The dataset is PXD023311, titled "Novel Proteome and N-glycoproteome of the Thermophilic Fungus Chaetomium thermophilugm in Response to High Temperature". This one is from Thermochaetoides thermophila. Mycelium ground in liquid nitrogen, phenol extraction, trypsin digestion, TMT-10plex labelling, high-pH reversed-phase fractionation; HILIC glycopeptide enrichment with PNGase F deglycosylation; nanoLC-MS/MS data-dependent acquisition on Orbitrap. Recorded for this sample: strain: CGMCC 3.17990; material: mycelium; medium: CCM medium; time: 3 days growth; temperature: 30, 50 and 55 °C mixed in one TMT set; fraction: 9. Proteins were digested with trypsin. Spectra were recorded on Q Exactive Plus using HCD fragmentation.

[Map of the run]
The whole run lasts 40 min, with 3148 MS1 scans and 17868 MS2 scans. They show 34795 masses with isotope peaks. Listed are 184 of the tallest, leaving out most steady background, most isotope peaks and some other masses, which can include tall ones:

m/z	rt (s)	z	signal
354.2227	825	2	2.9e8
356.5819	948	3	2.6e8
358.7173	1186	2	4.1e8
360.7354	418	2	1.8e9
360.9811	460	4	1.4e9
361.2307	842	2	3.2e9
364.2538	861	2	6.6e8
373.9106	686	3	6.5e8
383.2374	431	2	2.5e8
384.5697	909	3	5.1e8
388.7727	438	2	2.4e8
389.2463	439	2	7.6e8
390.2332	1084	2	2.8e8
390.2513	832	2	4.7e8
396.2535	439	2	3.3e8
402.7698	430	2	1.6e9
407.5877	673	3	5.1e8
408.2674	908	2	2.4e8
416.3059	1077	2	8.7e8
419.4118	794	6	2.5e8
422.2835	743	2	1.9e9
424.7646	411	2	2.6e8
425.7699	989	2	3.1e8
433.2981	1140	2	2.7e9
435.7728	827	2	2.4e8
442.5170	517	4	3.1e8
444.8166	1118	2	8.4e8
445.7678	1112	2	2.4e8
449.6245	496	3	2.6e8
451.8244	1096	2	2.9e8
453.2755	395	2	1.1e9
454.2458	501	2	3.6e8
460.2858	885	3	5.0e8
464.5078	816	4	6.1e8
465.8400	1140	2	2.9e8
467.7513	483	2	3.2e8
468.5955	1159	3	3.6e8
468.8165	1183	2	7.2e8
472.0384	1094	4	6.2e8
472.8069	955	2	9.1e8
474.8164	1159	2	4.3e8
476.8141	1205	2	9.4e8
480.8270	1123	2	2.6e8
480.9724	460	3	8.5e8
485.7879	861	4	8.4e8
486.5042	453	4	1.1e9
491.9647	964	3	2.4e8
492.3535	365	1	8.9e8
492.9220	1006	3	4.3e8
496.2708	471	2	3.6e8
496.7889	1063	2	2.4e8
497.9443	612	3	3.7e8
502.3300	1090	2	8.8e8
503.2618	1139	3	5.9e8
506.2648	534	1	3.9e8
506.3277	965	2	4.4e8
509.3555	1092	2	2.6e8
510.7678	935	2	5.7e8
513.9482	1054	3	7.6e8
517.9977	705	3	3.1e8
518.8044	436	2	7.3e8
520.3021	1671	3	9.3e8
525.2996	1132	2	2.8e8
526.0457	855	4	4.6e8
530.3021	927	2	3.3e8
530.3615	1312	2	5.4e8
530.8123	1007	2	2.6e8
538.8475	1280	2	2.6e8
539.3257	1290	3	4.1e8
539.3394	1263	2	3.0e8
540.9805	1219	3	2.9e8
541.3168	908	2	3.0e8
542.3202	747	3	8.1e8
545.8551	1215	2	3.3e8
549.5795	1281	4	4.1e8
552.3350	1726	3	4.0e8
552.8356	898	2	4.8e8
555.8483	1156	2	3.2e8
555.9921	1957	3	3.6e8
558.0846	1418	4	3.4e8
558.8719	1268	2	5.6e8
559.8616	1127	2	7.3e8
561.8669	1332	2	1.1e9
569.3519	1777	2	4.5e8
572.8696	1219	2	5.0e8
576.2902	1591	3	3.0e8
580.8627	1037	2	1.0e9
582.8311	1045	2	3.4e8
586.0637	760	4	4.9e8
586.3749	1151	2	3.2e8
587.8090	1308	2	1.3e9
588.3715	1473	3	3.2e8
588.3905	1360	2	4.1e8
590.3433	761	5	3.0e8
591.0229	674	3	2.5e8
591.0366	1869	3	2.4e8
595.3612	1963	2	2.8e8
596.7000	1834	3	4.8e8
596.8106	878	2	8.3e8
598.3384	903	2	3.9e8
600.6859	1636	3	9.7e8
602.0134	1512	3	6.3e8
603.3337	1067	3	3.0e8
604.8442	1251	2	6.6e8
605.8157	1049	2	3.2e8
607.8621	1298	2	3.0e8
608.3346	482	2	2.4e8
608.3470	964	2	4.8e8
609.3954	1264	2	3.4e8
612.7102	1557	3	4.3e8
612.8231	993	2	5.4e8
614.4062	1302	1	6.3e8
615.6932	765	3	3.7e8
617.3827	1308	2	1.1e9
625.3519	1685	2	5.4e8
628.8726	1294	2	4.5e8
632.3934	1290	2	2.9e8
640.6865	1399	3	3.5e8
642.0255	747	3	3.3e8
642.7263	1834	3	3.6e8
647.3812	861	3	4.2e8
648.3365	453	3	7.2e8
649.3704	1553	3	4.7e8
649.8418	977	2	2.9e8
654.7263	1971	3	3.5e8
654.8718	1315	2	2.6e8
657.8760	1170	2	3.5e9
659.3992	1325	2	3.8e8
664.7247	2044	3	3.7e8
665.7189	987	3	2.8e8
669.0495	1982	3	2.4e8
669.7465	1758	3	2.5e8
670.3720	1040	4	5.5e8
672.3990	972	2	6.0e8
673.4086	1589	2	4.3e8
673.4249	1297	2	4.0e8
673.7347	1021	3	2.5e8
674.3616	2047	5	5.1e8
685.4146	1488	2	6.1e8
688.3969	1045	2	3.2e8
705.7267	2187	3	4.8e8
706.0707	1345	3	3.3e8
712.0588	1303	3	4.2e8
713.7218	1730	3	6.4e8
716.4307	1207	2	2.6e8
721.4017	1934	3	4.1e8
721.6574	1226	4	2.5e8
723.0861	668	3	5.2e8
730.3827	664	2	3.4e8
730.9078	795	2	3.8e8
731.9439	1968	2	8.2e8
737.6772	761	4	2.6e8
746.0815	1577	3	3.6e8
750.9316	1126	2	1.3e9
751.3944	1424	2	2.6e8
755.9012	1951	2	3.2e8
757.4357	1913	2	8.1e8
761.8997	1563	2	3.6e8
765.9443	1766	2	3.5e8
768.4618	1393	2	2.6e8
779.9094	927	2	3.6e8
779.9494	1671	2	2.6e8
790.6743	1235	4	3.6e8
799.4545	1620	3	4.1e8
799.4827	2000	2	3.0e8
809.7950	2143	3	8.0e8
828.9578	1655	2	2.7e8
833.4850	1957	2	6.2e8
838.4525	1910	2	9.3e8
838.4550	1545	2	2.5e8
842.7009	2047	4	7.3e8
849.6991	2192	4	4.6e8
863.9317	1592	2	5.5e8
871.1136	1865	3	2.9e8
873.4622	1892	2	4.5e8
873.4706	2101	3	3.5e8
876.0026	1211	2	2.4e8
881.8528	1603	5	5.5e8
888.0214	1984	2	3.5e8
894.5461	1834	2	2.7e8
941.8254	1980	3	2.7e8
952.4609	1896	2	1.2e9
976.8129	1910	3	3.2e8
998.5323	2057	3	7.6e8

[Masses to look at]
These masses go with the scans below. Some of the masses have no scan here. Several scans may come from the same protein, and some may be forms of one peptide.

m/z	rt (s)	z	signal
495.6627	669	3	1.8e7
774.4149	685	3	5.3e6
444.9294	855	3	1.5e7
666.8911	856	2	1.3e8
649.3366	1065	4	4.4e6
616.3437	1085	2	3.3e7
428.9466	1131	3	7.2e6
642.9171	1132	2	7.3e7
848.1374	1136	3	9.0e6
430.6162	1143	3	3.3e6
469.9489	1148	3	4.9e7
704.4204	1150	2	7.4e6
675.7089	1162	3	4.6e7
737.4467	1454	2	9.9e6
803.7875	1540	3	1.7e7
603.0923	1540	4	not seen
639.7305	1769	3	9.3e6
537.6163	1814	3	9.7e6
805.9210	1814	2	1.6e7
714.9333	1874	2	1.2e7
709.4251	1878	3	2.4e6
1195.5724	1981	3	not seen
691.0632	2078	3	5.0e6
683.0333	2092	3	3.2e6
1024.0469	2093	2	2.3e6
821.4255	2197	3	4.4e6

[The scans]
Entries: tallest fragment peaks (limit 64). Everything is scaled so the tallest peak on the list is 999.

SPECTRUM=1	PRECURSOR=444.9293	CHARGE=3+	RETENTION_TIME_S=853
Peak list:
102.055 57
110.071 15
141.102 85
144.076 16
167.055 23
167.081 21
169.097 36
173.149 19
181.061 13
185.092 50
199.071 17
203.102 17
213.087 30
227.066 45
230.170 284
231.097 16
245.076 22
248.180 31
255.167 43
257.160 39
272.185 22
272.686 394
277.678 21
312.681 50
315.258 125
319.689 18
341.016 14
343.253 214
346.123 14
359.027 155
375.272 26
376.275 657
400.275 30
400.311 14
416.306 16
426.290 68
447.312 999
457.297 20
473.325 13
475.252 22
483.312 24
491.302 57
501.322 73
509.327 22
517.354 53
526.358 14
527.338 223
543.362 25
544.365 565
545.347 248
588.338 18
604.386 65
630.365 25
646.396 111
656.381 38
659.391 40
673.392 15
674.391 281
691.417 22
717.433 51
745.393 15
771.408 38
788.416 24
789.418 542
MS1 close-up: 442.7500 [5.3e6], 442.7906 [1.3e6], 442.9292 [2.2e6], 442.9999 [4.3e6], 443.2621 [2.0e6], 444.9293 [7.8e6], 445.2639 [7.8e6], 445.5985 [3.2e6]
Top hit: [+229.1629]-ITTEDPAK[+229.1629]
Match confidence: 99%
Protein: Pyruvate carboxylase (CTHT_0073000, G0SHQ5, Chaetomium thermophilum)
Peak identities: 102.06 [imm(E)], 141.10 [int. PA-CO], 169.10 [int. PA], 185.09 [int. DP-CO], 203.10 [int. TT], 213.09 [int. DP], 227.07 [int. ED-H2O], 230.17 [cleaved tag], 231.10 [int. TE], 245.08 [int. ED], 272.69 [y3^2], 315.26 [a1], 343.25 [b1], 346.12 [int. TED], 376.28 [y1], 416.31 [a2], 426.29 [b2-H2O], 447.31 [y2], 517.35 [a3], 527.34 [b3-H2O], 544.37 [y3], 545.35 [b3], 646.40 [a4], 656.38 [b4-H2O], 659.39 [y4], 674.39 [b4], 771.41 [b5-H2O], 789.42 [b5]

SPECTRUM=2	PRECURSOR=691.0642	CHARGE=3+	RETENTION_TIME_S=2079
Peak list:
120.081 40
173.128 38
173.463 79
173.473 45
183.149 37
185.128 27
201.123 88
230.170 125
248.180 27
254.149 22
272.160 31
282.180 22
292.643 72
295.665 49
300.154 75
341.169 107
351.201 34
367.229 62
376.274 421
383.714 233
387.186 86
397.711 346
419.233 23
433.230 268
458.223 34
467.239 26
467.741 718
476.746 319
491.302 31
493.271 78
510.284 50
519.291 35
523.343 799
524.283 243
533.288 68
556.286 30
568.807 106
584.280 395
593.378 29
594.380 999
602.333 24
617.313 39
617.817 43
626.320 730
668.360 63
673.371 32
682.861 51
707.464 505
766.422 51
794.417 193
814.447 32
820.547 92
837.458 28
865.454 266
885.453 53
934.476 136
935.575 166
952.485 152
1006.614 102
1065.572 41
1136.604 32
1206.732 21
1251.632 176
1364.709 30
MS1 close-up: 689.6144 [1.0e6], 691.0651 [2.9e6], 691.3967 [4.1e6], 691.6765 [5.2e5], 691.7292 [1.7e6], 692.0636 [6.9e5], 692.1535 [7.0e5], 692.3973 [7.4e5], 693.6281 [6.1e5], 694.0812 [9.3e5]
Top hit: [+229.1629]-HGC[+57.0215]PLASLADLLAFK[+229.1629]
Match confidence: 99%
Protein: non-specific serine/threonine protein kinase (CTHT_0023350, G0S4S4, Chaetomium thermophilum)
Peak identities: 120.08 [imm(F)], 173.13 [int. SL-CO], 185.13 [int. LA], 201.12 [int. SL], 230.17 [cleaved tag], 254.15 [int. LAS-H2O], 272.16 [int. LAS], 282.18 [int. PLA], 292.64 [b3^2], 300.15 [int. LAD], 341.17 [b4^2], 367.23 [b1], 376.27 [y1], 387.19 [int. SLAD], 397.71 [b5^2], 433.23 [b6^2], 467.74 [b7-H2O^2], 476.75 [b7^2], 523.34 [y2], 524.28 [b8-H2O^2], 533.29 [b8^2], 556.29 [a3], 568.81 [b9^2], 584.28 [b3], 594.38 [y3], 617.31 [b10-H2O^2], 617.82 [b10-H2O^2 iso1], 626.32 [b10^2], 682.86 [b11^2], 707.46 [y4], 766.42 [a5], 794.42 [b5], 820.55 [y5], 837.46 [a6], 865.45 [b6], 934.48 [b7-H2O], 935.58 [y6], 952.49 [b7], 1006.61 [y7], 1065.57 [b8], 1136.60 [b9], 1206.73 [y9], 1251.63 [b10], 1364.71 [b11]

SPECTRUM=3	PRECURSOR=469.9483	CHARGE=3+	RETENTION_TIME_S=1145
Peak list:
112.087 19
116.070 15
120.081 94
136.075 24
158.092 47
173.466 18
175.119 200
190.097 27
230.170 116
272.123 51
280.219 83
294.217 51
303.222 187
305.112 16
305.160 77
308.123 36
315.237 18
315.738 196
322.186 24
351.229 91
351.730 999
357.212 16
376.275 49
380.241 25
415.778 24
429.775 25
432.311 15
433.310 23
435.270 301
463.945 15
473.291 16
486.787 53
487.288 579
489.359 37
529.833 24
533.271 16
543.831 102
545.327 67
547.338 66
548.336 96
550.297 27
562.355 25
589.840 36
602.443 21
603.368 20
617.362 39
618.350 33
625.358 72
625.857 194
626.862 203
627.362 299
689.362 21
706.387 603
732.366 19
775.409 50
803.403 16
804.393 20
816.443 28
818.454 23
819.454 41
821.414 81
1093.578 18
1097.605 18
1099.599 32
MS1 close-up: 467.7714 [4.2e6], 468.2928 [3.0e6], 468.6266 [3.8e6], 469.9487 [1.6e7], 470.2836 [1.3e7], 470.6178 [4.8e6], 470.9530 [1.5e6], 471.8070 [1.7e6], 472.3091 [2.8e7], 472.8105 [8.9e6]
Top hit: [+229.1629]-K[+229.1629]N[+0.9840]GVDIFR
Match confidence: 99%
Protein: Pyruvate carboxylase (CTHT_0073000, G0SHQ5, Chaetomium thermophilum)
Peak identities: 112.09 [imm(R-NH3)], 120.08 [imm(F)], 158.09 [y1-NH3], 175.12 [y1], 230.17 [cleaved tag], 272.12 [int. N[+0.9840]GV], 294.22 [b1^2], 305.16 [y2-NH3], 322.19 [y2], 351.73 [b2^2], 380.24 [b3^2], 429.78 [b4^2], 435.27 [y3], 463.95 [p-H2O^3], 487.29 [b5^2], 533.27 [y4-NH3], 543.83 [b6^2], 550.30 [y4], 617.36 [b7^2], 689.36 [y6-NH3], 706.39 [y6], 803.40 [y7-H2O], 804.39 [y7-NH3], 821.41 [y7]

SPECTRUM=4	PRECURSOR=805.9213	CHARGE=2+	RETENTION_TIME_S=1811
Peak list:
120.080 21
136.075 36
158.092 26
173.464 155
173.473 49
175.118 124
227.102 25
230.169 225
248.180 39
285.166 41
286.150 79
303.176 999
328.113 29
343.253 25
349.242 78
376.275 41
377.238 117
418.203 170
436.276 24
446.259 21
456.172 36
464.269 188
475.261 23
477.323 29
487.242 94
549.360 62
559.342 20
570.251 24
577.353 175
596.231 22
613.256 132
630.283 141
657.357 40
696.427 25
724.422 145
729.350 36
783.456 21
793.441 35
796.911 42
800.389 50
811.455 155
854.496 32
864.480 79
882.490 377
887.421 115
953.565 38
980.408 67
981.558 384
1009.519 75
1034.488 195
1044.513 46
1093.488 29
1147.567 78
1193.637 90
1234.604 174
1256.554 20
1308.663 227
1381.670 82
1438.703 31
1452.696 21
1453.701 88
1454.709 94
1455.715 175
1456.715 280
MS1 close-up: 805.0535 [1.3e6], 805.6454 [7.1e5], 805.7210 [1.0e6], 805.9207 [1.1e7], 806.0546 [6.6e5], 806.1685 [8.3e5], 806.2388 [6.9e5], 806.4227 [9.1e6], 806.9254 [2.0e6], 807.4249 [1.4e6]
Top hit: [+229.1629]-FSIFSAVPDDQR
Match confidence: 99%
Protein: Serine/threonine-protein phosphatase (CTHT_0002040, G0RZ82, Chaetomium thermophilum)
Peak identities: 120.08 [imm(F)], 158.09 [y1-NH3], 175.12 [y1], 230.17 [cleaved tag], 285.17 [y2-H2O], 286.15 [y2-NH3], 303.18 [y2], 328.11 [int. PDD], 349.24 [a1], 377.24 [b1], 418.20 [y3], 436.28 [a2], 446.26 [b2-H2O], 456.17 [int. PDDQ], 464.27 [b2], 549.36 [a3], 559.34 [b3-H2O], 577.35 [b3], 613.26 [y5-NH3], 630.28 [y5], 696.43 [a4], 724.42 [b4], 729.35 [y6], 783.46 [a5], 793.44 [b5-H2O], 796.91 [p-H2O^2], 800.39 [y7], 811.46 [b5], 854.50 [a6], 864.48 [b6-H2O], 882.49 [b6], 887.42 [y8], 953.57 [a7], 981.56 [b7], 1034.49 [y9], 1147.57 [y10], 1193.64 [b9], 1234.60 [y11], 1308.66 [b10]

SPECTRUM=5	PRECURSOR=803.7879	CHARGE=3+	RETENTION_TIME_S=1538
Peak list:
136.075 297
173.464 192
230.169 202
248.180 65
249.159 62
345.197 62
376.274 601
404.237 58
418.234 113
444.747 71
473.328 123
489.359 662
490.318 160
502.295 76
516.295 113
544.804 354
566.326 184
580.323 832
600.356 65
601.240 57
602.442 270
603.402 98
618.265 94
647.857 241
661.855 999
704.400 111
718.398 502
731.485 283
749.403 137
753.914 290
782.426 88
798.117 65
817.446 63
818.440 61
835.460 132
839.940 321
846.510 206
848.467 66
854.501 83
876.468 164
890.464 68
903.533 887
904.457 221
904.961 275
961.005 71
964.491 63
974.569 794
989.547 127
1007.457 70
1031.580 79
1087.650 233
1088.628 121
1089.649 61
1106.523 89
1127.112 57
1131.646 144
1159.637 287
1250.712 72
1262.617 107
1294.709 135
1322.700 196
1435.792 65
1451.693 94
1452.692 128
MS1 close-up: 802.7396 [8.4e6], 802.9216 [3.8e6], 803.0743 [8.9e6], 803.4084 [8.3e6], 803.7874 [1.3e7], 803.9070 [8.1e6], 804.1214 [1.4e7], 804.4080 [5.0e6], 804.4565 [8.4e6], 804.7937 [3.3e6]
Top hit: [+229.1629]-RGQYTPVGAYLAGDEIIK[+229.1629]
Match confidence: 99%
Protein: Pyruvate carboxylase (CTHT_0073000, G0SHQ5, Chaetomium thermophilum)
Peak identities: 136.08 [imm(Y)], 230.17 [cleaved tag], 376.27 [y1], 418.23 [b5^2], 489.36 [y2], 516.30 [b7^2], 544.80 [b8^2], 580.32 [b9^2], 602.44 [y3], 661.86 [b10^2], 718.40 [b11^2], 731.49 [y4], 753.91 [b12^2], 782.43 [b13^2], 798.12 [p-NH3^3], 817.45 [b5-H2O], 818.44 [b5-NH3], 835.46 [b5], 839.94 [b14^2], 846.51 [y5], 903.53 [y6], 904.46 [b15^2], 904.96 [b15^2 iso1], 961.01 [b16^2], 974.57 [y7], 1031.58 [b7], 1087.65 [y8], 1131.65 [a9], 1159.64 [b9], 1250.71 [y9], 1294.71 [a10], 1322.70 [b10], 1435.79 [b11]

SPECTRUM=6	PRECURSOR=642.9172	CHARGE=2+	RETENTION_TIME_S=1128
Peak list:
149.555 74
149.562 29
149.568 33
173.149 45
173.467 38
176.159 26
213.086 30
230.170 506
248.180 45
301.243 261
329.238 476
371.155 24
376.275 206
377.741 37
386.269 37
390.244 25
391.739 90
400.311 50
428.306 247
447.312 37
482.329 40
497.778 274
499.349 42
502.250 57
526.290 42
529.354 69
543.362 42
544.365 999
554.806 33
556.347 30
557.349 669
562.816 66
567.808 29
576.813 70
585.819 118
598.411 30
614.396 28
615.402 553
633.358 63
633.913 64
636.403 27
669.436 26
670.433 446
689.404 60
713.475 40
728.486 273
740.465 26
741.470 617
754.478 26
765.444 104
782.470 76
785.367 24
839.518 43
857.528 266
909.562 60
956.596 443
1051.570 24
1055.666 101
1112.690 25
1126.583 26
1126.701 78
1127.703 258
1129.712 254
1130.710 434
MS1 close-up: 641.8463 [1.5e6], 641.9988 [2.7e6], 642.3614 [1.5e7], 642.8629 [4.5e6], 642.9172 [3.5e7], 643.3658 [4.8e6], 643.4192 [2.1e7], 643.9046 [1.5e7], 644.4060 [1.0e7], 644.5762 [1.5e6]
Top hit: [+229.1629]-VVEIAPAK[+229.1629]
Match confidence: 99%
Protein: Pyruvate carboxylase (CTHT_0073000, G0SHQ5, Chaetomium thermophilum)
Peak identities: 230.17 [cleaved tag], 301.24 [a1], 329.24 [b1], 376.28 [y1], 400.31 [a2], 428.31 [b2], 447.31 [y2], 529.35 [a3], 544.37 [y3], 557.35 [b3], 615.40 [y4], 633.91 [p-H2O^2], 670.43 [b4], 713.48 [a5], 728.49 [y5], 741.47 [b5], 839.52 [y6-H2O], 857.53 [y6], 909.56 [b7], 956.60 [y7]

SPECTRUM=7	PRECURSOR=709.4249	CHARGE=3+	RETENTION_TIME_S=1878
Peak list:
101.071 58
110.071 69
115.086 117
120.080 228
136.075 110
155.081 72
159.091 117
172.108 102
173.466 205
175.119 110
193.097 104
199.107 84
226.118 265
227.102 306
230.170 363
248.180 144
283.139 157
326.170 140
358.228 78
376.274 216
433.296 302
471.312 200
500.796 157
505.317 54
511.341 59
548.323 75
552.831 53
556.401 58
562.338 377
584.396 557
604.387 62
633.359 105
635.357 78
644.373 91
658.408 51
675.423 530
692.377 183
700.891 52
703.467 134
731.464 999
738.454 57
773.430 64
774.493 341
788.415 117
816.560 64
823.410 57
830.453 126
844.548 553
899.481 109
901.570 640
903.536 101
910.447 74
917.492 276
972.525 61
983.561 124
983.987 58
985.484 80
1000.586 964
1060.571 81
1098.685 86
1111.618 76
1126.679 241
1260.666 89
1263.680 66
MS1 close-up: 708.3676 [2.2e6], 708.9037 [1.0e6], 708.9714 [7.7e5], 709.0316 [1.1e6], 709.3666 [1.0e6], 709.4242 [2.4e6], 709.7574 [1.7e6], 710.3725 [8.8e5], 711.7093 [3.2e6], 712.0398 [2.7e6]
Top hit: [+229.1629]-AGLIFIGPQPEVIE[+57.0215]K[+229.1629]
Match confidence: 75%
Other contenders: another sequence or form (prob. 25%)
Protein: Pyruvate carboxylase (CTHT_0073000, G0SHQ5, Chaetomium thermophilum), if the peptide is right
Peak identities: 101.07 [imm(Q)], 120.08 [imm(F)], 155.08 [int. GP], 199.11 [int. PE-CO], 226.12 [int. PQ], 227.10 [int. PE], 230.17 [cleaved tag], 283.14 [int. GPQ], 326.17 [int. PEV], 358.23 [b2], 376.27 [y1], 471.31 [b3], 500.80 [y6^2], 556.40 [a4], 562.34 [y2], 584.40 [b4], 675.42 [y3], 703.47 [a5], 731.46 [b5], 774.49 [y4], 844.55 [b6], 901.57 [b7], 903.54 [y5], 983.56 [y6-NH3], 1000.59 [y6], 1098.69 [a9], 1111.62 [y7-NH3], 1126.68 [b9]

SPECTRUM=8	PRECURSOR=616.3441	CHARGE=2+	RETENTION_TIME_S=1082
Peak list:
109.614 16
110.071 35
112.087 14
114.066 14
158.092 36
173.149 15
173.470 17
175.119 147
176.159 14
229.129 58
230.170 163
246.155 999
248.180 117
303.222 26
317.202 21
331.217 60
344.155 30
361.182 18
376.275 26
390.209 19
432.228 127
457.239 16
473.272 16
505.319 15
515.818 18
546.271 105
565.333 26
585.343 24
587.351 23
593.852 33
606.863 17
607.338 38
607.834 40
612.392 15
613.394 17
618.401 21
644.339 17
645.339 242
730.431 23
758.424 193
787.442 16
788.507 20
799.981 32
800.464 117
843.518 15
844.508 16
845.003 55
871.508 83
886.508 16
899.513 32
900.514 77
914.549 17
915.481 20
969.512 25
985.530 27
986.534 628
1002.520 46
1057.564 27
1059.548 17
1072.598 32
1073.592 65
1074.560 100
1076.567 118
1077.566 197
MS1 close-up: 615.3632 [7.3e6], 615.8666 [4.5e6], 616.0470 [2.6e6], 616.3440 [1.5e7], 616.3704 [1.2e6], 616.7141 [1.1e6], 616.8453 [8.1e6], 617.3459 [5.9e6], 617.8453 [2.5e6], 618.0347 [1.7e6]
Top hit: [+229.1629]-SDNVLLDAR
Match confidence: 99%
Protein: non-specific serine/threonine protein kinase (CTHT_0023350, G0S4S4, Chaetomium thermophilum)
Peak identities: 112.09 [imm(R-NH3)], 158.09 [y1-NH3], 175.12 [y1], 229.13 [y2-NH3], 230.17 [cleaved tag], 246.16 [y2], 317.20 [b1], 344.16 [y3-NH3], 361.18 [y3], 432.23 [b2], 457.24 [y4-NH3], 546.27 [b3], 587.35 [y5], 607.34 [p-H2O^2], 607.83 [p-NH3^2], 645.34 [b4], 730.43 [a5], 758.42 [b5], 800.46 [y7], 843.52 [a6], 871.51 [b6], 915.48 [y8], 969.51 [b7-NH3], 986.53 [b7], 1057.56 [b8]

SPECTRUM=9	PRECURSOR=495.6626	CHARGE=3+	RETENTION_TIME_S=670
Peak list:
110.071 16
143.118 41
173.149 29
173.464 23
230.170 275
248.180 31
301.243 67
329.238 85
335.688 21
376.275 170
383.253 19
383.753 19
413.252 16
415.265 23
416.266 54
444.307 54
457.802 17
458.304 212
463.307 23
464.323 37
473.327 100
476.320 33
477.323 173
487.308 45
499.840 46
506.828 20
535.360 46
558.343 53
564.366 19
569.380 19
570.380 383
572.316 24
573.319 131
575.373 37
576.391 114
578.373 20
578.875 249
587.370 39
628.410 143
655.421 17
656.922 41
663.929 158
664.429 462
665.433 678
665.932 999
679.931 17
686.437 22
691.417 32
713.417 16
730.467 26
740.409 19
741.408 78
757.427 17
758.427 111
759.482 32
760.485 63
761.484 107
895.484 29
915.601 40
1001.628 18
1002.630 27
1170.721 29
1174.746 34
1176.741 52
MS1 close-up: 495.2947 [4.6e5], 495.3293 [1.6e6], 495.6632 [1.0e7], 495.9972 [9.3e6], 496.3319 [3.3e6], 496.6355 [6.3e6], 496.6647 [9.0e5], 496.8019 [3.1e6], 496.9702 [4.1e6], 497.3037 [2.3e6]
Top hit: [+229.1629]-VSAAK[+229.1629]PPK[+229.1629]
Match confidence: 99%
Protein: Putative cyclophilin protein (CTHT_0002650, G0RZE2, Chaetomium thermophilum)
Peak identities: 230.17 [cleaved tag], 301.24 [a1], 329.24 [b1], 376.28 [y1], 416.27 [b2], 458.30 [b5^2], 464.32 [y4^2], 473.33 [y2], 487.31 [b3], 499.84 [y5^2], 506.83 [b6^2], 535.36 [y6^2], 558.34 [b4], 570.38 [y3], 578.88 [y7^2], 587.37 [int. SAAK[+229.1629]], 915.60 [b5]

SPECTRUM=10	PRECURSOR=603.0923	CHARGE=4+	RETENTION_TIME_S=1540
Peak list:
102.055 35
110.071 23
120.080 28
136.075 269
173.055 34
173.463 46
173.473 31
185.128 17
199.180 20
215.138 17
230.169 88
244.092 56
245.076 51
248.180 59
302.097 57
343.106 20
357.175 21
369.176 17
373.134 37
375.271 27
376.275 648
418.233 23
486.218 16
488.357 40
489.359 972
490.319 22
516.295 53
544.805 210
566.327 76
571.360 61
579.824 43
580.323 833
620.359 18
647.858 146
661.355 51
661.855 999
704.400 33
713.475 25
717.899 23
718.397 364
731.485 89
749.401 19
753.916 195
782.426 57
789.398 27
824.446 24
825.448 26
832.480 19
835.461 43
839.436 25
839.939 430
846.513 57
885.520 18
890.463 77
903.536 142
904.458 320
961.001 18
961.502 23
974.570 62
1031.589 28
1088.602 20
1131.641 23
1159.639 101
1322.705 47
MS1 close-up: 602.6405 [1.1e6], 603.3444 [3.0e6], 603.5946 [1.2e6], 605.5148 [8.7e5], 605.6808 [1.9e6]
Same neutral mass as scan 5, at another charge and at about the same time. Recurring here: that scan's b15^2, b16^2, y1, y2, y4, y5, y6 and y7.
Top hit: [+229.1629]-RGQYTPVGAYLAGDEIIK[+229.1629]
Match confidence: 99%
Protein: Pyruvate carboxylase (CTHT_0073000, G0SHQ5, Chaetomium thermophilum)
Peak identities: 102.06 [imm(E)], 136.08 [imm(Y)], 173.06 [int. GD], 185.13 [int. LA], 230.17 [cleaved tag], 244.09 [int. AGD], 245.08 [int. DE], 302.10 [int. GDE], 357.18 [int. LAGD], 373.13 [int. AGDE], 376.28 [y1], 418.23 [b5^2], 489.36 [y2], 516.30 [b7^2], 544.81 [b8^2], 580.32 [b9^2], 661.86 [b10^2], 713.48 [y4-H2O], 718.40 [b11^2], 731.49 [y4], 753.92 [b12^2], 782.43 [b13^2], 835.46 [b5], 839.94 [b14^2], 846.51 [y5], 885.52 [y6-H2O], 903.54 [y6], 904.46 [b15^2], 961.00 [b16^2], 961.50 [b16^2 iso1], 974.57 [y7], 1031.59 [b7], 1088.60 [b8], 1131.64 [a9], 1159.64 [b9], 1322.71 [b10]

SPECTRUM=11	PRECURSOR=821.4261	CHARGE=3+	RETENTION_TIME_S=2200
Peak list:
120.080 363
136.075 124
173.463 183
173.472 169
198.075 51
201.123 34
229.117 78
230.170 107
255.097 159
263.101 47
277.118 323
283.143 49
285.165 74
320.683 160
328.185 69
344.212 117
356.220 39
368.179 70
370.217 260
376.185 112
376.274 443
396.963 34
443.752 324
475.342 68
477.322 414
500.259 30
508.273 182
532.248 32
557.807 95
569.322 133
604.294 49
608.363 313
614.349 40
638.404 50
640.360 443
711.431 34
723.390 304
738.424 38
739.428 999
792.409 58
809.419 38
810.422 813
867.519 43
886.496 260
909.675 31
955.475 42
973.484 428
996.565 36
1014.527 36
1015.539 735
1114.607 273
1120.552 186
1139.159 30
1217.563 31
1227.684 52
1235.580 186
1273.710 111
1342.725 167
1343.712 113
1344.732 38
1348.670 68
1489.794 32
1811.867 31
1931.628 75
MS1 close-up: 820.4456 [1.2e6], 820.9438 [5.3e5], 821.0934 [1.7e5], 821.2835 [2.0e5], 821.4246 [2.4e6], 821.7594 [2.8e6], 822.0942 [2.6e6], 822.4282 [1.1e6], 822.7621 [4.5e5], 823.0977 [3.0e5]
Top hit: [+229.1629]-NPQAVFEVLDFYSDMTK[+229.1629]
Match confidence: 99%
Protein: non-specific serine/threonine protein kinase (CTHT_0023350, G0S4S4, Chaetomium thermophilum)
Peak identities: 120.08 [imm(F)], 136.08 [imm(Y)], 201.12 [int. EV-CO], 229.12 [int. EV], 230.17 [cleaved tag], 263.10 [int. DF], 277.12 [int. FE], 328.19 [int. VLD], 344.21 [b1], 376.19 [int. VFE], 376.27 [y1], 477.32 [y2], 569.32 [b3], 608.36 [y3], 640.36 [b4], 711.43 [a5], 723.39 [y4], 739.43 [b5], 792.41 [y5-H2O], 810.42 [y5], 886.50 [b6], 955.48 [y6-H2O], 973.48 [y6], 1015.54 [b7], 1114.61 [b8], 1120.55 [y7], 1217.56 [y8-H2O], 1227.68 [b9], 1235.58 [y8], 1342.73 [b10], 1348.67 [y9], 1489.79 [b11]

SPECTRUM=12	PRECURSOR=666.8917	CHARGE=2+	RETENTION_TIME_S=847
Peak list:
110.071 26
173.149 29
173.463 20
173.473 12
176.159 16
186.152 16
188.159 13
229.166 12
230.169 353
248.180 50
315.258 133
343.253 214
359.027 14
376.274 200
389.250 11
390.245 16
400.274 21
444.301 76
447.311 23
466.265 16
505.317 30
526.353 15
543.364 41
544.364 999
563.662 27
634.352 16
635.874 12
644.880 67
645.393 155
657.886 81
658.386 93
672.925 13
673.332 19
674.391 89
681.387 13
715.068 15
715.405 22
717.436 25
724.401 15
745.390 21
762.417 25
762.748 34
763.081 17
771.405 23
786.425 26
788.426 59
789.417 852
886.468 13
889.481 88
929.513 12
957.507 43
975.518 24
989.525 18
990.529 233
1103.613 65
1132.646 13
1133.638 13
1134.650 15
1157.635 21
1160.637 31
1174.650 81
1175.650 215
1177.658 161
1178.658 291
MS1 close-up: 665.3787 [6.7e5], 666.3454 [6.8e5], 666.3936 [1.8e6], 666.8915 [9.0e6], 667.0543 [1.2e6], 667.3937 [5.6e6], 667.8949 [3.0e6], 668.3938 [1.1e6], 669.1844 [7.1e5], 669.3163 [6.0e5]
The same neutral mass as scan 1, in a different charge state and at about the same time. Shared peaks include scan 1's b1, b4, b5, y1, y2 and y3.
Top hit: [+229.1629]-ITTEDPAK[+229.1629]
Match confidence: 99%
Protein: Pyruvate carboxylase (CTHT_0073000, G0SHQ5, Chaetomium thermophilum)
Peak identities: 230.17 [cleaved tag], 315.26 [a1], 343.25 [b1], 376.27 [y1], 444.30 [b2], 447.31 [y2], 526.35 [y3-H2O], 544.36 [y3], 657.89 [p-H2O^2], 658.39 [p-H2O^2 iso1], 674.39 [b4], 771.41 [b5-H2O], 788.43 [y5], 789.42 [b5], 886.47 [b6], 889.48 [y6], 929.51 [a7], 957.51 [b7], 990.53 [y7]

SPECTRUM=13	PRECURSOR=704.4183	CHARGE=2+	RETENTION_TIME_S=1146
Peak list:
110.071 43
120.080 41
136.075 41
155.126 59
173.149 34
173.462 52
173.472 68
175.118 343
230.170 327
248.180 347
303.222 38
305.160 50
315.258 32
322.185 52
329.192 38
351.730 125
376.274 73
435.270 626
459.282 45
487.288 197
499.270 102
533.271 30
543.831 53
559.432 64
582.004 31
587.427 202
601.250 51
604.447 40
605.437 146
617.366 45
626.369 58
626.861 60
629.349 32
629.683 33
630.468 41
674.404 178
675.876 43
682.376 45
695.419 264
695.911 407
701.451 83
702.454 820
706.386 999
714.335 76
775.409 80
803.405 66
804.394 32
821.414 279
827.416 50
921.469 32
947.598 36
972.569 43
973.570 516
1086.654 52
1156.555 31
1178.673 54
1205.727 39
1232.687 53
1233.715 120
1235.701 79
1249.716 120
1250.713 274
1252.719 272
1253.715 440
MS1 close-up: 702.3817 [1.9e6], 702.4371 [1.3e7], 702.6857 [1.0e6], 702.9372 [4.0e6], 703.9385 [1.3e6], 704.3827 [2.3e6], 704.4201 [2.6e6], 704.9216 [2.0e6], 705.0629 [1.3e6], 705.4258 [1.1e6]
Same neutral mass as scan 3, at another charge and at about the same time. The peaks in common include that scan's b5^2, b6^2, b7^2, y1, y2, y3, y6 and y7.
Top hit: [+229.1629]-K[+229.1629]N[+0.9840]GVDIFR
Match confidence: 98%
Protein: Pyruvate carboxylase (CTHT_0073000, G0SHQ5, Chaetomium thermophilum)
Peak identities: 120.08 [imm(F)], 175.12 [y1], 230.17 [cleaved tag], 305.16 [y2-NH3], 322.19 [y2], 435.27 [y3], 487.29 [b5^2], 533.27 [y4-NH3], 543.83 [b6^2], 559.43 [a1], 587.43 [b1], 617.37 [b7^2], 695.42 [p-H2O^2], 695.91 [p-NH3^2], 702.45 [b2], 706.39 [y6], 803.41 [y7-H2O], 804.39 [y7-NH3], 821.41 [y7], 973.57 [b5], 1086.65 [b6], 1205.73 [a7], 1233.72 [b7]

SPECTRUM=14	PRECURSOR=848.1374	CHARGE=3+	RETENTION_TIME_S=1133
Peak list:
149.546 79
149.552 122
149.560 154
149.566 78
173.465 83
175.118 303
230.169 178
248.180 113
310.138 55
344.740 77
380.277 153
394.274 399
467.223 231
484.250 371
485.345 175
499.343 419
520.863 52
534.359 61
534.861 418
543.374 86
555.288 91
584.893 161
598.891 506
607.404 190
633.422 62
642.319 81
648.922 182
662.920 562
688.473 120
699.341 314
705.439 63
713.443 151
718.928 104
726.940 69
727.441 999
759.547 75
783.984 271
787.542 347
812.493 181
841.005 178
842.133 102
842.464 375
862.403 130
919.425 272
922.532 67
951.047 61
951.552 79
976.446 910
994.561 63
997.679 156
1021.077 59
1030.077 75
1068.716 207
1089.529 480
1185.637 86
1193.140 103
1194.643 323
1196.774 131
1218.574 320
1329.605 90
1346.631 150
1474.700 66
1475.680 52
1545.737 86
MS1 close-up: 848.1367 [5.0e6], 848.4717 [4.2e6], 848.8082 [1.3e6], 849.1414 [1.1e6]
Top hit: [+229.1629]-TK[+229.1629]VPLAQQELGGYGSAPPDR
Match confidence: 99%
Protein: non-specific serine/threonine protein kinase (CTHT_0023350, G0S4S4, Chaetomium thermophilum)
Peak identities: 175.12 [y1], 230.17 [cleaved tag], 310.14 [int. PPD], 344.74 [b2^2], 394.27 [b3^2], 467.22 [y4-NH3], 484.25 [y4], 499.34 [b5^2], 534.86 [b6^2], 555.29 [y5], 598.89 [b7^2], 642.32 [y6], 662.92 [b8^2], 688.47 [b2], 699.34 [y7], 718.93 [b9-NH3^2], 727.44 [b9^2], 759.55 [a3], 783.98 [b10^2], 787.54 [b3], 812.49 [b11^2], 841.01 [b12^2], 842.13 [p-H2O^3], 842.46 [p-NH3^3], 862.40 [y8], 919.43 [y9], 922.53 [b13^2], 951.05 [b14^2], 951.55 [b14^2 iso1], 976.45 [y10], 994.56 [b15^2], 997.68 [b5], 1021.08 [b16-H2O^2], 1030.08 [b16^2], 1068.72 [b6], 1089.53 [y11], 1196.77 [b7], 1218.57 [y12], 1329.61 [y13-NH3], 1346.63 [y13], 1474.70 [y14], 1545.74 [y15]

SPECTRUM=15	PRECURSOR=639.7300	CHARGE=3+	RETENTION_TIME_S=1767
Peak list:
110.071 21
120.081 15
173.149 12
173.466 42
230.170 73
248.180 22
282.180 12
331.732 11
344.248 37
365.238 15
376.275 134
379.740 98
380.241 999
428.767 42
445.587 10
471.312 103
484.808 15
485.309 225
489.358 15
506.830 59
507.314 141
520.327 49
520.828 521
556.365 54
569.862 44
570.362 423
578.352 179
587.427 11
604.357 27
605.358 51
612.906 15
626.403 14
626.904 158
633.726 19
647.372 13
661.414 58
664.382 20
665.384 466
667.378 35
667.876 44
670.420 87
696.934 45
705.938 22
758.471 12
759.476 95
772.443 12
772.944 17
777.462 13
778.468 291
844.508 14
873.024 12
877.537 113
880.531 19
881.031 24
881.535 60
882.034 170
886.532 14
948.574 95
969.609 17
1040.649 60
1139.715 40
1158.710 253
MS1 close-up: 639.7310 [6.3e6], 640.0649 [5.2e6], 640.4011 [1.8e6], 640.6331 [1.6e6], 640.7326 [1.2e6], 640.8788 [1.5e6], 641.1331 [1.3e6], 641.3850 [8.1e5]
Top hit: [+229.1629]-K[+229.1629]GDPLAVLSAMK[+229.1629]
Match confidence: 99%
Protein: Pyruvate carboxylase (CTHT_0073000, G0SHQ5, Chaetomium thermophilum)
Peak identities: 230.17 [cleaved tag], 282.18 [int. PLA], 376.28 [y1], 380.24 [b3^2], 428.77 [b4^2], 485.31 [b5^2], 507.31 [y2], 520.83 [b6^2], 570.36 [b7^2], 578.35 [y3], 587.43 [b1], 626.90 [b8^2], 633.73 [p-H2O^3], 647.37 [y4-H2O], 661.41 [b9-H2O^2], 665.38 [y4], 670.42 [b9^2], 696.93 [b10-H2O^2], 705.94 [b10^2], 759.48 [b3], 778.47 [y5], 877.54 [y6], 948.57 [y7], 969.61 [b5], 1040.65 [b6], 1139.72 [b7], 1158.71 [y9]

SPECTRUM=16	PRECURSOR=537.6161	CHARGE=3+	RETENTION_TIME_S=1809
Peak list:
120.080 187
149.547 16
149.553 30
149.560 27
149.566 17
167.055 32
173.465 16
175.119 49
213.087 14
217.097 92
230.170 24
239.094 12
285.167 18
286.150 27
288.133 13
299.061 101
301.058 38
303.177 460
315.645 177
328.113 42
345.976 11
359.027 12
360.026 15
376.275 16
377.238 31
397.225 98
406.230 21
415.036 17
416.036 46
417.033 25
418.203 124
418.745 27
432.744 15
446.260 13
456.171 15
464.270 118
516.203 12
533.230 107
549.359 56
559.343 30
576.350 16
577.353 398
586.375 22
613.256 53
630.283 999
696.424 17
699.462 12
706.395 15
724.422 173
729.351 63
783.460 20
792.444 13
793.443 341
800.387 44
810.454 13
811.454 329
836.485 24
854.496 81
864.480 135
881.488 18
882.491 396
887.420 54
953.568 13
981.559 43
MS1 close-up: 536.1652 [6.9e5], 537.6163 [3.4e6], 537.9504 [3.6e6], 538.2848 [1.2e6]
The same neutral mass as scan 4, in a different charge state and at about the same time. The peaks in common include scan 4's b7, y1, y2, y3, y5, y6, y7 and y8.
Top hit: [+229.1629]-FSIFSAVPDDQR
Match confidence: 99%
Protein: Serine/threonine-protein phosphatase (CTHT_0002040, G0RZ82, Chaetomium thermophilum)
Peak identities: 120.08 [imm(F)], 175.12 [y1], 213.09 [int. PD], 230.17 [cleaved tag], 285.17 [y2-H2O], 286.15 [y2-NH3], 303.18 [y2], 315.65 [y5^2], 328.11 [int. PDD], 377.24 [b1], 418.20 [y3], 446.26 [b2-H2O], 456.17 [int. PDDQ], 464.27 [b2], 516.20 [y4-NH3], 533.23 [y4], 549.36 [a3], 559.34 [b3-H2O], 577.35 [b3], 613.26 [y5-NH3], 630.28 [y5], 696.42 [a4], 724.42 [b4], 729.35 [y6], 783.46 [a5], 793.44 [b5-H2O], 800.39 [y7], 811.45 [b5], 854.50 [a6], 864.48 [b6-H2O], 882.49 [b6], 887.42 [y8], 953.57 [a7], 981.56 [b7]

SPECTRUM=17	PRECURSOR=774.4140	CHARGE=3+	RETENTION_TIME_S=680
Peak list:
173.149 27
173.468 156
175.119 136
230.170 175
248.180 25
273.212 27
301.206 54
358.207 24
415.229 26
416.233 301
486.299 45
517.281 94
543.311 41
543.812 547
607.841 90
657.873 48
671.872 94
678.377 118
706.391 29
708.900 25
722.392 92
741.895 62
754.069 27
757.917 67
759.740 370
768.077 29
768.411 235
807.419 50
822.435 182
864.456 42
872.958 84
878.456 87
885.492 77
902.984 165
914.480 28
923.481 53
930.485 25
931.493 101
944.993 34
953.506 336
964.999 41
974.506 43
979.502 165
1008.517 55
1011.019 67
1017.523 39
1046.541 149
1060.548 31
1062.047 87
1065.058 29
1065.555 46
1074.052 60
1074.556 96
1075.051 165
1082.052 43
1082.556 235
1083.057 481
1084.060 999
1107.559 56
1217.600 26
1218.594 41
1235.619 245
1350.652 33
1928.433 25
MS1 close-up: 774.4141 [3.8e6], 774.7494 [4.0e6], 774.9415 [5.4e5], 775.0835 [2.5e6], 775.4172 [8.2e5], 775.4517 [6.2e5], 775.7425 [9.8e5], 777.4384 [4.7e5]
Top hit: [+229.1629]-ADTPK[+229.1629]DQQTAETTTSLR
Match confidence: 99%
Protein: 60S ribosomal protein L13 (CTHT_0045000, G0S992, Chaetomium thermophilum)
Peak identities: 175.12 [y1], 230.17 [cleaved tag], 273.21 [a1], 301.21 [b1], 358.21 [y3-NH3], 416.23 [b2], 486.30 [b5^2], 517.28 [b3], 543.81 [b6^2], 607.84 [b7^2], 671.87 [b8^2], 678.38 [y6], 722.39 [b9^2], 757.92 [b10^2], 768.41 [p-H2O^3], 807.42 [y7], 822.44 [b11^2], 872.96 [b12^2], 878.46 [y8], 902.98 [y14^2], 914.48 [b13-H2O^2], 923.48 [b13^2], 944.99 [y15-NH3^2], 953.51 [y15^2], 965.00 [b14-H2O^2], 979.50 [y9], 1008.52 [b15-H2O^2], 1011.02 [y16^2], 1017.52 [b15^2], 1065.06 [b16-H2O^2], 1065.56 [b16-NH3^2], 1107.56 [y10], 1217.60 [y11-H2O], 1218.59 [y11-NH3], 1235.62 [y11], 1350.65 [y12]

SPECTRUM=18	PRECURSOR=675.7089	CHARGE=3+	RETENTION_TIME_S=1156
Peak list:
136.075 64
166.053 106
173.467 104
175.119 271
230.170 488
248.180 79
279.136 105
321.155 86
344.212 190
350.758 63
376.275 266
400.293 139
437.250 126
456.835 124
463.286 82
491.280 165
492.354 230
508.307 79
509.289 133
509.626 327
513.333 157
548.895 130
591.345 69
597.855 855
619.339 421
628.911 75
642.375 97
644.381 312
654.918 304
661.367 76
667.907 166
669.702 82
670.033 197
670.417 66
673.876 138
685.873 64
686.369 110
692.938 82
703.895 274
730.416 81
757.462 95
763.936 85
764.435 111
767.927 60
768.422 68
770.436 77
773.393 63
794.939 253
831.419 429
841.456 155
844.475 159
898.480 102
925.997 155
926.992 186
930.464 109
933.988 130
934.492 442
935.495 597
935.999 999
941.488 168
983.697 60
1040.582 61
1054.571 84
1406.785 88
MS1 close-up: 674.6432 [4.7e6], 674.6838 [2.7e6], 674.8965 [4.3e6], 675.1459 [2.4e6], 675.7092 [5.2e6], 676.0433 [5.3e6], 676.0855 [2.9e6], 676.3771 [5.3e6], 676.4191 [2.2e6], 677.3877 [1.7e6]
Top hit: [+229.1629]-NFQPDTGK[+229.1629]IEVYR
Match confidence: 99%
Protein: Pyruvate carboxylase (CTHT_0073000, G0SHQ5, Chaetomium thermophilum)
Peak identities: 136.08 [imm(Y)], 175.12 [y1], 230.17 [cleaved tag], 321.16 [y2-NH3], 344.21 [b1], 437.25 [y3], 463.29 [a2], 491.28 [b2], 591.35 [a3], 597.86 [y8^2], 619.34 [b3], 661.37 [y5-H2O], 669.70 [p-H2O^3], 670.03 [p-NH3^3], 673.88 [b8^2], 703.90 [y10^2], 730.42 [b9^2], 767.93 [y11^2], 768.42 [y11^2 iso1], 794.94 [b10^2], 831.42 [b5], 841.46 [y12^2], 844.48 [b11^2], 926.00 [b12^2], 1406.79 [y10]

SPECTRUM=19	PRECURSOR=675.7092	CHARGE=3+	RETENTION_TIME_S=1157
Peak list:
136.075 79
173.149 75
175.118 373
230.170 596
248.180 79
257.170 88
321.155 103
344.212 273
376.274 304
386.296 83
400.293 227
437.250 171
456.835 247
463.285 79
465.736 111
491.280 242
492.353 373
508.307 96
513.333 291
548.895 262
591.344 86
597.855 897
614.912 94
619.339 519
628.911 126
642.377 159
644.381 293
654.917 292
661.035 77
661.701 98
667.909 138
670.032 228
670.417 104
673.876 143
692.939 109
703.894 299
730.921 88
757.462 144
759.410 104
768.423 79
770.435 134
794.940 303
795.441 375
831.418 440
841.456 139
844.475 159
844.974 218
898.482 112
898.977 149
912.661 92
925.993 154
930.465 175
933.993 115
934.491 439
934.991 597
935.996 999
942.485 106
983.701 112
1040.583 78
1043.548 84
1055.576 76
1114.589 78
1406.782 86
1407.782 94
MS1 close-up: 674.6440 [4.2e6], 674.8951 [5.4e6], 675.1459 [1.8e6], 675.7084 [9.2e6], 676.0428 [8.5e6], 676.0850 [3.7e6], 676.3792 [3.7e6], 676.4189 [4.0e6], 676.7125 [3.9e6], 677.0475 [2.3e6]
Same precursor as scan 18 and at about the same time. Shared peaks include that scan's b10^2, b11^2, y1, y3, y8^2, y10, y10^2 and y12^2.
Top hit: [+229.1629]-NFQPDTGK[+229.1629]IEVYR
Match confidence: 99%
Protein: Pyruvate carboxylase (CTHT_0073000, G0SHQ5, Chaetomium thermophilum)
Peak identities: 136.08 [imm(Y)], 175.12 [y1], 230.17 [cleaved tag], 321.16 [y2-NH3], 344.21 [b1], 437.25 [y3], 463.29 [a2], 491.28 [b2], 591.34 [a3], 597.86 [y8^2], 619.34 [b3], 670.03 [p-NH3^3], 673.88 [b8^2], 703.89 [y10^2], 759.41 [y11-NH3^2], 794.94 [b10^2], 795.44 [b10^2 iso1], 831.42 [b5], 841.46 [y12^2], 844.48 [b11^2], 844.97 [b11^2 iso1], 1406.78 [y10], 1407.78 [y10 iso1]

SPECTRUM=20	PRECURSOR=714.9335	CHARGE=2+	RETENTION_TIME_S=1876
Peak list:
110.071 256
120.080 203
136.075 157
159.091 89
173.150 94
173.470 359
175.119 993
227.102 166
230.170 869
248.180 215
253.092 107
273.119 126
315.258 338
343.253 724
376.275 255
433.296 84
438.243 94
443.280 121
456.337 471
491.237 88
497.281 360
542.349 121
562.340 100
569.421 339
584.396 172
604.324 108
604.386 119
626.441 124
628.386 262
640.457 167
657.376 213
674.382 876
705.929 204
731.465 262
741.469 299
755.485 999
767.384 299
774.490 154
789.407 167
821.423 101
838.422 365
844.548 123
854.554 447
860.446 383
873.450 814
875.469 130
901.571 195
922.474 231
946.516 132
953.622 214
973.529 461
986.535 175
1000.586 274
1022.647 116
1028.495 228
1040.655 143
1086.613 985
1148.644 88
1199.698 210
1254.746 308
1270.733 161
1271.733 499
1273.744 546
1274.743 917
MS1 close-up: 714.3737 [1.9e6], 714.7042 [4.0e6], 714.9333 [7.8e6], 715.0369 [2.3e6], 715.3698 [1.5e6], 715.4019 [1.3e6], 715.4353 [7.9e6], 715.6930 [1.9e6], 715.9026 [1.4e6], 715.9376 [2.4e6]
Top hit: [+229.1629]-ILLADVVSVDR
Match confidence: 99%
Protein: non-specific serine/threonine protein kinase (CTHT_0023350, G0S4S4, Chaetomium thermophilum)
Peak identities: 175.12 [y1], 230.17 [cleaved tag], 273.12 [y2-NH3], 315.26 [a1], 343.25 [b1], 456.34 [b2], 569.42 [b3], 640.46 [b4], 674.38 [y6], 705.93 [p-H2O^2], 755.49 [b5], 789.41 [y7], 854.55 [b6], 860.45 [y8], 953.62 [b7], 973.53 [y9], 1022.65 [b8-H2O], 1040.66 [b8], 1086.61 [y10], 1254.75 [b10]

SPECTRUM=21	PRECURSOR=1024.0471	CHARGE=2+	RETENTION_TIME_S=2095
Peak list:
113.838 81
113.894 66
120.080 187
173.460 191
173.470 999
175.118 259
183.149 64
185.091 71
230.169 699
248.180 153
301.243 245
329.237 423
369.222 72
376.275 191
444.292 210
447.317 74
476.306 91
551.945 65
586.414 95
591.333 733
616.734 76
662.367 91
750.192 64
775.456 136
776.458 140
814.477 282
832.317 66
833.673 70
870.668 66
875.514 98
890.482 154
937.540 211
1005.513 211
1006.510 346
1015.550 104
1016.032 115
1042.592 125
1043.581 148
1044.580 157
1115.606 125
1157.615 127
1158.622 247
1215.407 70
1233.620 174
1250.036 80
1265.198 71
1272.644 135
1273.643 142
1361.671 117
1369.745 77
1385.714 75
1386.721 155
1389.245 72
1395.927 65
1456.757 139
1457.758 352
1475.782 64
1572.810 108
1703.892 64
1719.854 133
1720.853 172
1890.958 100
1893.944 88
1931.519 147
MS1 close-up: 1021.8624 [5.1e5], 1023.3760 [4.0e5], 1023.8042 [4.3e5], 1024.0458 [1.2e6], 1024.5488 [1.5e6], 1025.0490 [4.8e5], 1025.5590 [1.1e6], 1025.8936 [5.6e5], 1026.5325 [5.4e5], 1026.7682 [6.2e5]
Top hit: [+229.1629]-VFDALN[+0.9840]DIDQLEVGIR
Match confidence: 99%
Protein: Pyruvate carboxylase (CTHT_0073000, G0SHQ5, Chaetomium thermophilum)
Peak identities: 120.08 [imm(F)], 175.12 [y1], 230.17 [cleaved tag], 301.24 [a1], 329.24 [b1], 444.29 [y4], 476.31 [b2], 591.33 [b3], 662.37 [b4], 775.46 [b5], 814.48 [y7], 890.48 [b6], 1005.51 [b7], 1042.59 [y9], 1157.62 [y10], 1233.62 [b9], 1272.64 [y11], 1273.64 [y11 iso1], 1361.67 [b10], 1385.71 [y12], 1456.76 [y13]

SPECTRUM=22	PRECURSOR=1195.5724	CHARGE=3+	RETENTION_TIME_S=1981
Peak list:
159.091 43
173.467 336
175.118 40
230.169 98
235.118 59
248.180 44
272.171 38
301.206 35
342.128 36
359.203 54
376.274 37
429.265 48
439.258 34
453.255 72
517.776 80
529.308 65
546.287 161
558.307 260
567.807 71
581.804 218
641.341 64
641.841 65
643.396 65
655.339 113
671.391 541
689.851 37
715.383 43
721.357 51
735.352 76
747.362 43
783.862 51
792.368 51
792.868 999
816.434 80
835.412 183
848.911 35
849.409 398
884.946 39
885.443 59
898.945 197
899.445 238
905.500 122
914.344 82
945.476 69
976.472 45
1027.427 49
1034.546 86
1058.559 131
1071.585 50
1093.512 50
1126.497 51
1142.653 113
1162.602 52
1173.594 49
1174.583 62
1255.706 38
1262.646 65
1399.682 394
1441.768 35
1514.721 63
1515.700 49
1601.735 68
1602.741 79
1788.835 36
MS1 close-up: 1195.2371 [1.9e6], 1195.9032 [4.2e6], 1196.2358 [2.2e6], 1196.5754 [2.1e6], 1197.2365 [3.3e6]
Top hit: [+229.1629]-AQEIPHEGAFC[+57.0215]DLVWSDPEDIETWAVSPR picked at isotope +1
Match confidence: 99%
Protein: Serine/threonine-protein phosphatase (CTHT_0002040, G0RZ82, Chaetomium thermophilum)
Peak identities: 159.09 [imm(W)], 175.12 [y1], 230.17 [cleaved tag], 235.12 [int. PH], 272.17 [y2], 301.21 [b1], 342.13 [int. DPE], 359.20 [y3], 429.27 [b2], 453.26 [b6^2], 517.78 [b7^2], 529.31 [y5], 546.29 [b8^2], 558.31 [b3], 581.80 [b9^2], 643.40 [a4], 655.34 [b10^2], 671.39 [b4], 715.38 [y6], 735.35 [b11^2], 783.86 [b12-H2O^2], 792.37 [y14-H2O^2], 792.87 [b12^2], 816.43 [y7], 849.41 [b13^2], 898.95 [b14^2], 899.45 [b14^2 iso1], 905.50 [b6], 945.48 [y8], 1034.55 [b7], 1058.56 [y9], 1162.60 [b9], 1173.59 [y10], 1399.68 [y12], 1514.72 [y13], 1601.74 [y14], 1602.74 [y14 iso1]

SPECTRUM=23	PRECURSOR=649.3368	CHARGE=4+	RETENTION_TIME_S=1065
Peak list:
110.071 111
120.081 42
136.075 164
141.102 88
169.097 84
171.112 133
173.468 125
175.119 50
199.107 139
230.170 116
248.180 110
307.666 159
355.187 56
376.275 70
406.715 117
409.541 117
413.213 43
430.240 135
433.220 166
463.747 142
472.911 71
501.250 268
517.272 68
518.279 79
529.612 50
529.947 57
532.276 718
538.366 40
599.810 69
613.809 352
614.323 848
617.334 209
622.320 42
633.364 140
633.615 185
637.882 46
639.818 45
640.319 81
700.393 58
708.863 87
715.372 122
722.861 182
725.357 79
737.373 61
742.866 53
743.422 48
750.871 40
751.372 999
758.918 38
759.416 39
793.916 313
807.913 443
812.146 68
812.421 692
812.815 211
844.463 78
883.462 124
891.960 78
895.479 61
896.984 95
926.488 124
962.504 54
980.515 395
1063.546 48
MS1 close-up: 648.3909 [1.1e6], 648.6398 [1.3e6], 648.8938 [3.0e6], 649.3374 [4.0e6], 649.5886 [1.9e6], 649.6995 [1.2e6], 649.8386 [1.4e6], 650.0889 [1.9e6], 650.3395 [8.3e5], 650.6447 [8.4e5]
Top hit: [+229.1629]-RAENPEHYAFGLPAPTPSPSAR
Match confidence: 99%
Protein: non-specific serine/threonine protein kinase (CTHT_0023350, G0S4S4, Chaetomium thermophilum)
Peak identities: 110.07 [imm(H)], 120.08 [imm(F)], 136.08 [imm(Y)], 141.10 [int. PA-CO], 169.10 [int. PA], 171.11 [int. GL], 175.12 [y1], 199.11 [int. PT], 230.17 [cleaved tag], 307.67 [y6^2], 355.19 [b7^3], 406.72 [y8^2], 409.54 [b8^3], 413.21 [y4-NH3], 430.24 [y4], 433.22 [b9^3], 463.75 [b6^2], 501.25 [b11^3], 517.27 [y5], 532.28 [b7^2], 613.81 [b8^2], 614.32 [y6], 640.32 [b9-H2O^2], 700.39 [b4], 715.37 [y7], 722.86 [b10^2], 742.87 [b11-NH3^2], 751.37 [b11^2], 807.91 [b12^2], 812.42 [y8], 883.46 [y9], 891.96 [b14^2], 926.49 [b6], 962.50 [y10-H2O], 980.52 [y10], 1063.55 [b7]

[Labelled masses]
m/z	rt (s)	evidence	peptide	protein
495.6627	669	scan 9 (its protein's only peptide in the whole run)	[+229.1629]-VSAAK[+229.1629]PPK[+229.1629]	Putative cyclophilin protein (G0RZE2) (rests on one peptide)
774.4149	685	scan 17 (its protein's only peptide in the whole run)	[+229.1629]-ADTPK[+229.1629]DQQTAETTTSLR	60S ribosomal protein L13 (G0S992) (rests on one peptide)
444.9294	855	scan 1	[+229.1629]-ITTEDPAK[+229.1629]	Pyruvate carboxylase (G0SHQ5)
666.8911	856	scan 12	[+229.1629]-ITTEDPAK[+229.1629]	Pyruvate carboxylase (G0SHQ5)
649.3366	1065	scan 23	[+229.1629]-RAENPEHYAFGLPAPTPSPSAR	non-specific serine/threonine protein kinase (G0S4S4)
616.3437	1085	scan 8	[+229.1629]-SDNVLLDAR	non-specific serine/threonine protein kinase (G0S4S4)
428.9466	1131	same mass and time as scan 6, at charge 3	[+229.1629]-VVEIAPAK[+229.1629]	Pyruvate carboxylase (G0SHQ5)
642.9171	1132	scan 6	[+229.1629]-VVEIAPAK[+229.1629]	Pyruvate carboxylase (G0SHQ5)
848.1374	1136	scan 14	[+229.1629]-TK[+229.1629]VPLAQQELGGYGSAPPDR	non-specific serine/threonine protein kinase (G0S4S4)
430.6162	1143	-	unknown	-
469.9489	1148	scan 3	[+229.1629]-K[+229.1629]N[+0.9840]GVDIFR	Pyruvate carboxylase (G0SHQ5)
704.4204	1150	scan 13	[+229.1629]-K[+229.1629]N[+0.9840]GVDIFR	Pyruvate carboxylase (G0SHQ5)
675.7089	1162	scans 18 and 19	[+229.1629]-NFQPDTGK[+229.1629]IEVYR	Pyruvate carboxylase (G0SHQ5)
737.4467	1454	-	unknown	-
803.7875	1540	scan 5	[+229.1629]-RGQYTPVGAYLAGDEIIK[+229.1629]	Pyruvate carboxylase (G0SHQ5)
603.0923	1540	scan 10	[+229.1629]-RGQYTPVGAYLAGDEIIK[+229.1629]	Pyruvate carboxylase (G0SHQ5)
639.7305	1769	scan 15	[+229.1629]-K[+229.1629]GDPLAVLSAMK[+229.1629]	Pyruvate carboxylase (G0SHQ5)
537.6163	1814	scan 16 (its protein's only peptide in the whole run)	[+229.1629]-FSIFSAVPDDQR	Serine/threonine-protein phosphatase (G0RZ82) (rests on one peptide)
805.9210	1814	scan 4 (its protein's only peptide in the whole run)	[+229.1629]-FSIFSAVPDDQR	Serine/threonine-protein phosphatase (G0RZ82) (rests on one peptide)
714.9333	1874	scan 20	[+229.1629]-ILLADVVSVDR	non-specific serine/threonine protein kinase (G0S4S4)
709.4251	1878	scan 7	[+229.1629]-AGLIFIGPQPEVIE[+57.0215]K[+229.1629] (uncertain)	Pyruvate carboxylase (G0SHQ5), if the peptide is right
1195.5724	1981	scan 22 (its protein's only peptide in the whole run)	[+229.1629]-AQEIPHEGAFC[+57.0215]DLVWSDPEDIETWAVSPR picked at isotope +1	Serine/threonine-protein phosphatase (G0RZ82) (rests on one peptide)
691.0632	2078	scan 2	[+229.1629]-HGC[+57.0215]PLASLADLLAFK[+229.1629]	non-specific serine/threonine protein kinase (G0S4S4)
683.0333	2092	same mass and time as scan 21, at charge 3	[+229.1629]-VFDALN[+0.9840]DIDQLEVGIR	Pyruvate carboxylase (G0SHQ5)
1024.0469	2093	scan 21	[+229.1629]-VFDALN[+0.9840]DIDQLEVGIR	Pyruvate carboxylase (G0SHQ5)
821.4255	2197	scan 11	[+229.1629]-NPQAVFEVLDFYSDMTK[+229.1629]	non-specific serine/threonine protein kinase (G0S4S4)

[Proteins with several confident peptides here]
- Scans 1, 3, 5, 6, 10, 12, 13, 15, 18, 19 and 21: 7 peptides of Pyruvate carboxylase (CTHT_0073000, G0SHQ5, Chaetomium thermophilum). These scans cover residues 90-107, 277-284, 381-401, 680-703 and 1142-1153 of its 1192 residues. Scan 7 may belong here too.
- Scans 2, 8, 11, 14, 20 and 23: 6 peptides of non-specific serine/threonine protein kinase (CTHT_0023350, G0S4S4, Chaetomium thermophilum). These scans cover residues 120-130, 235-273, 384-403, 693-701 and 824-838 of its 842 residues.
- Scans 4, 16 and 22: 2 peptides of Serine/threonine-protein phosphatase (CTHT_0002040, G0RZ82, Chaetomium thermophilum). These scans cover residues 262-290 and 382-393 of its 407 residues.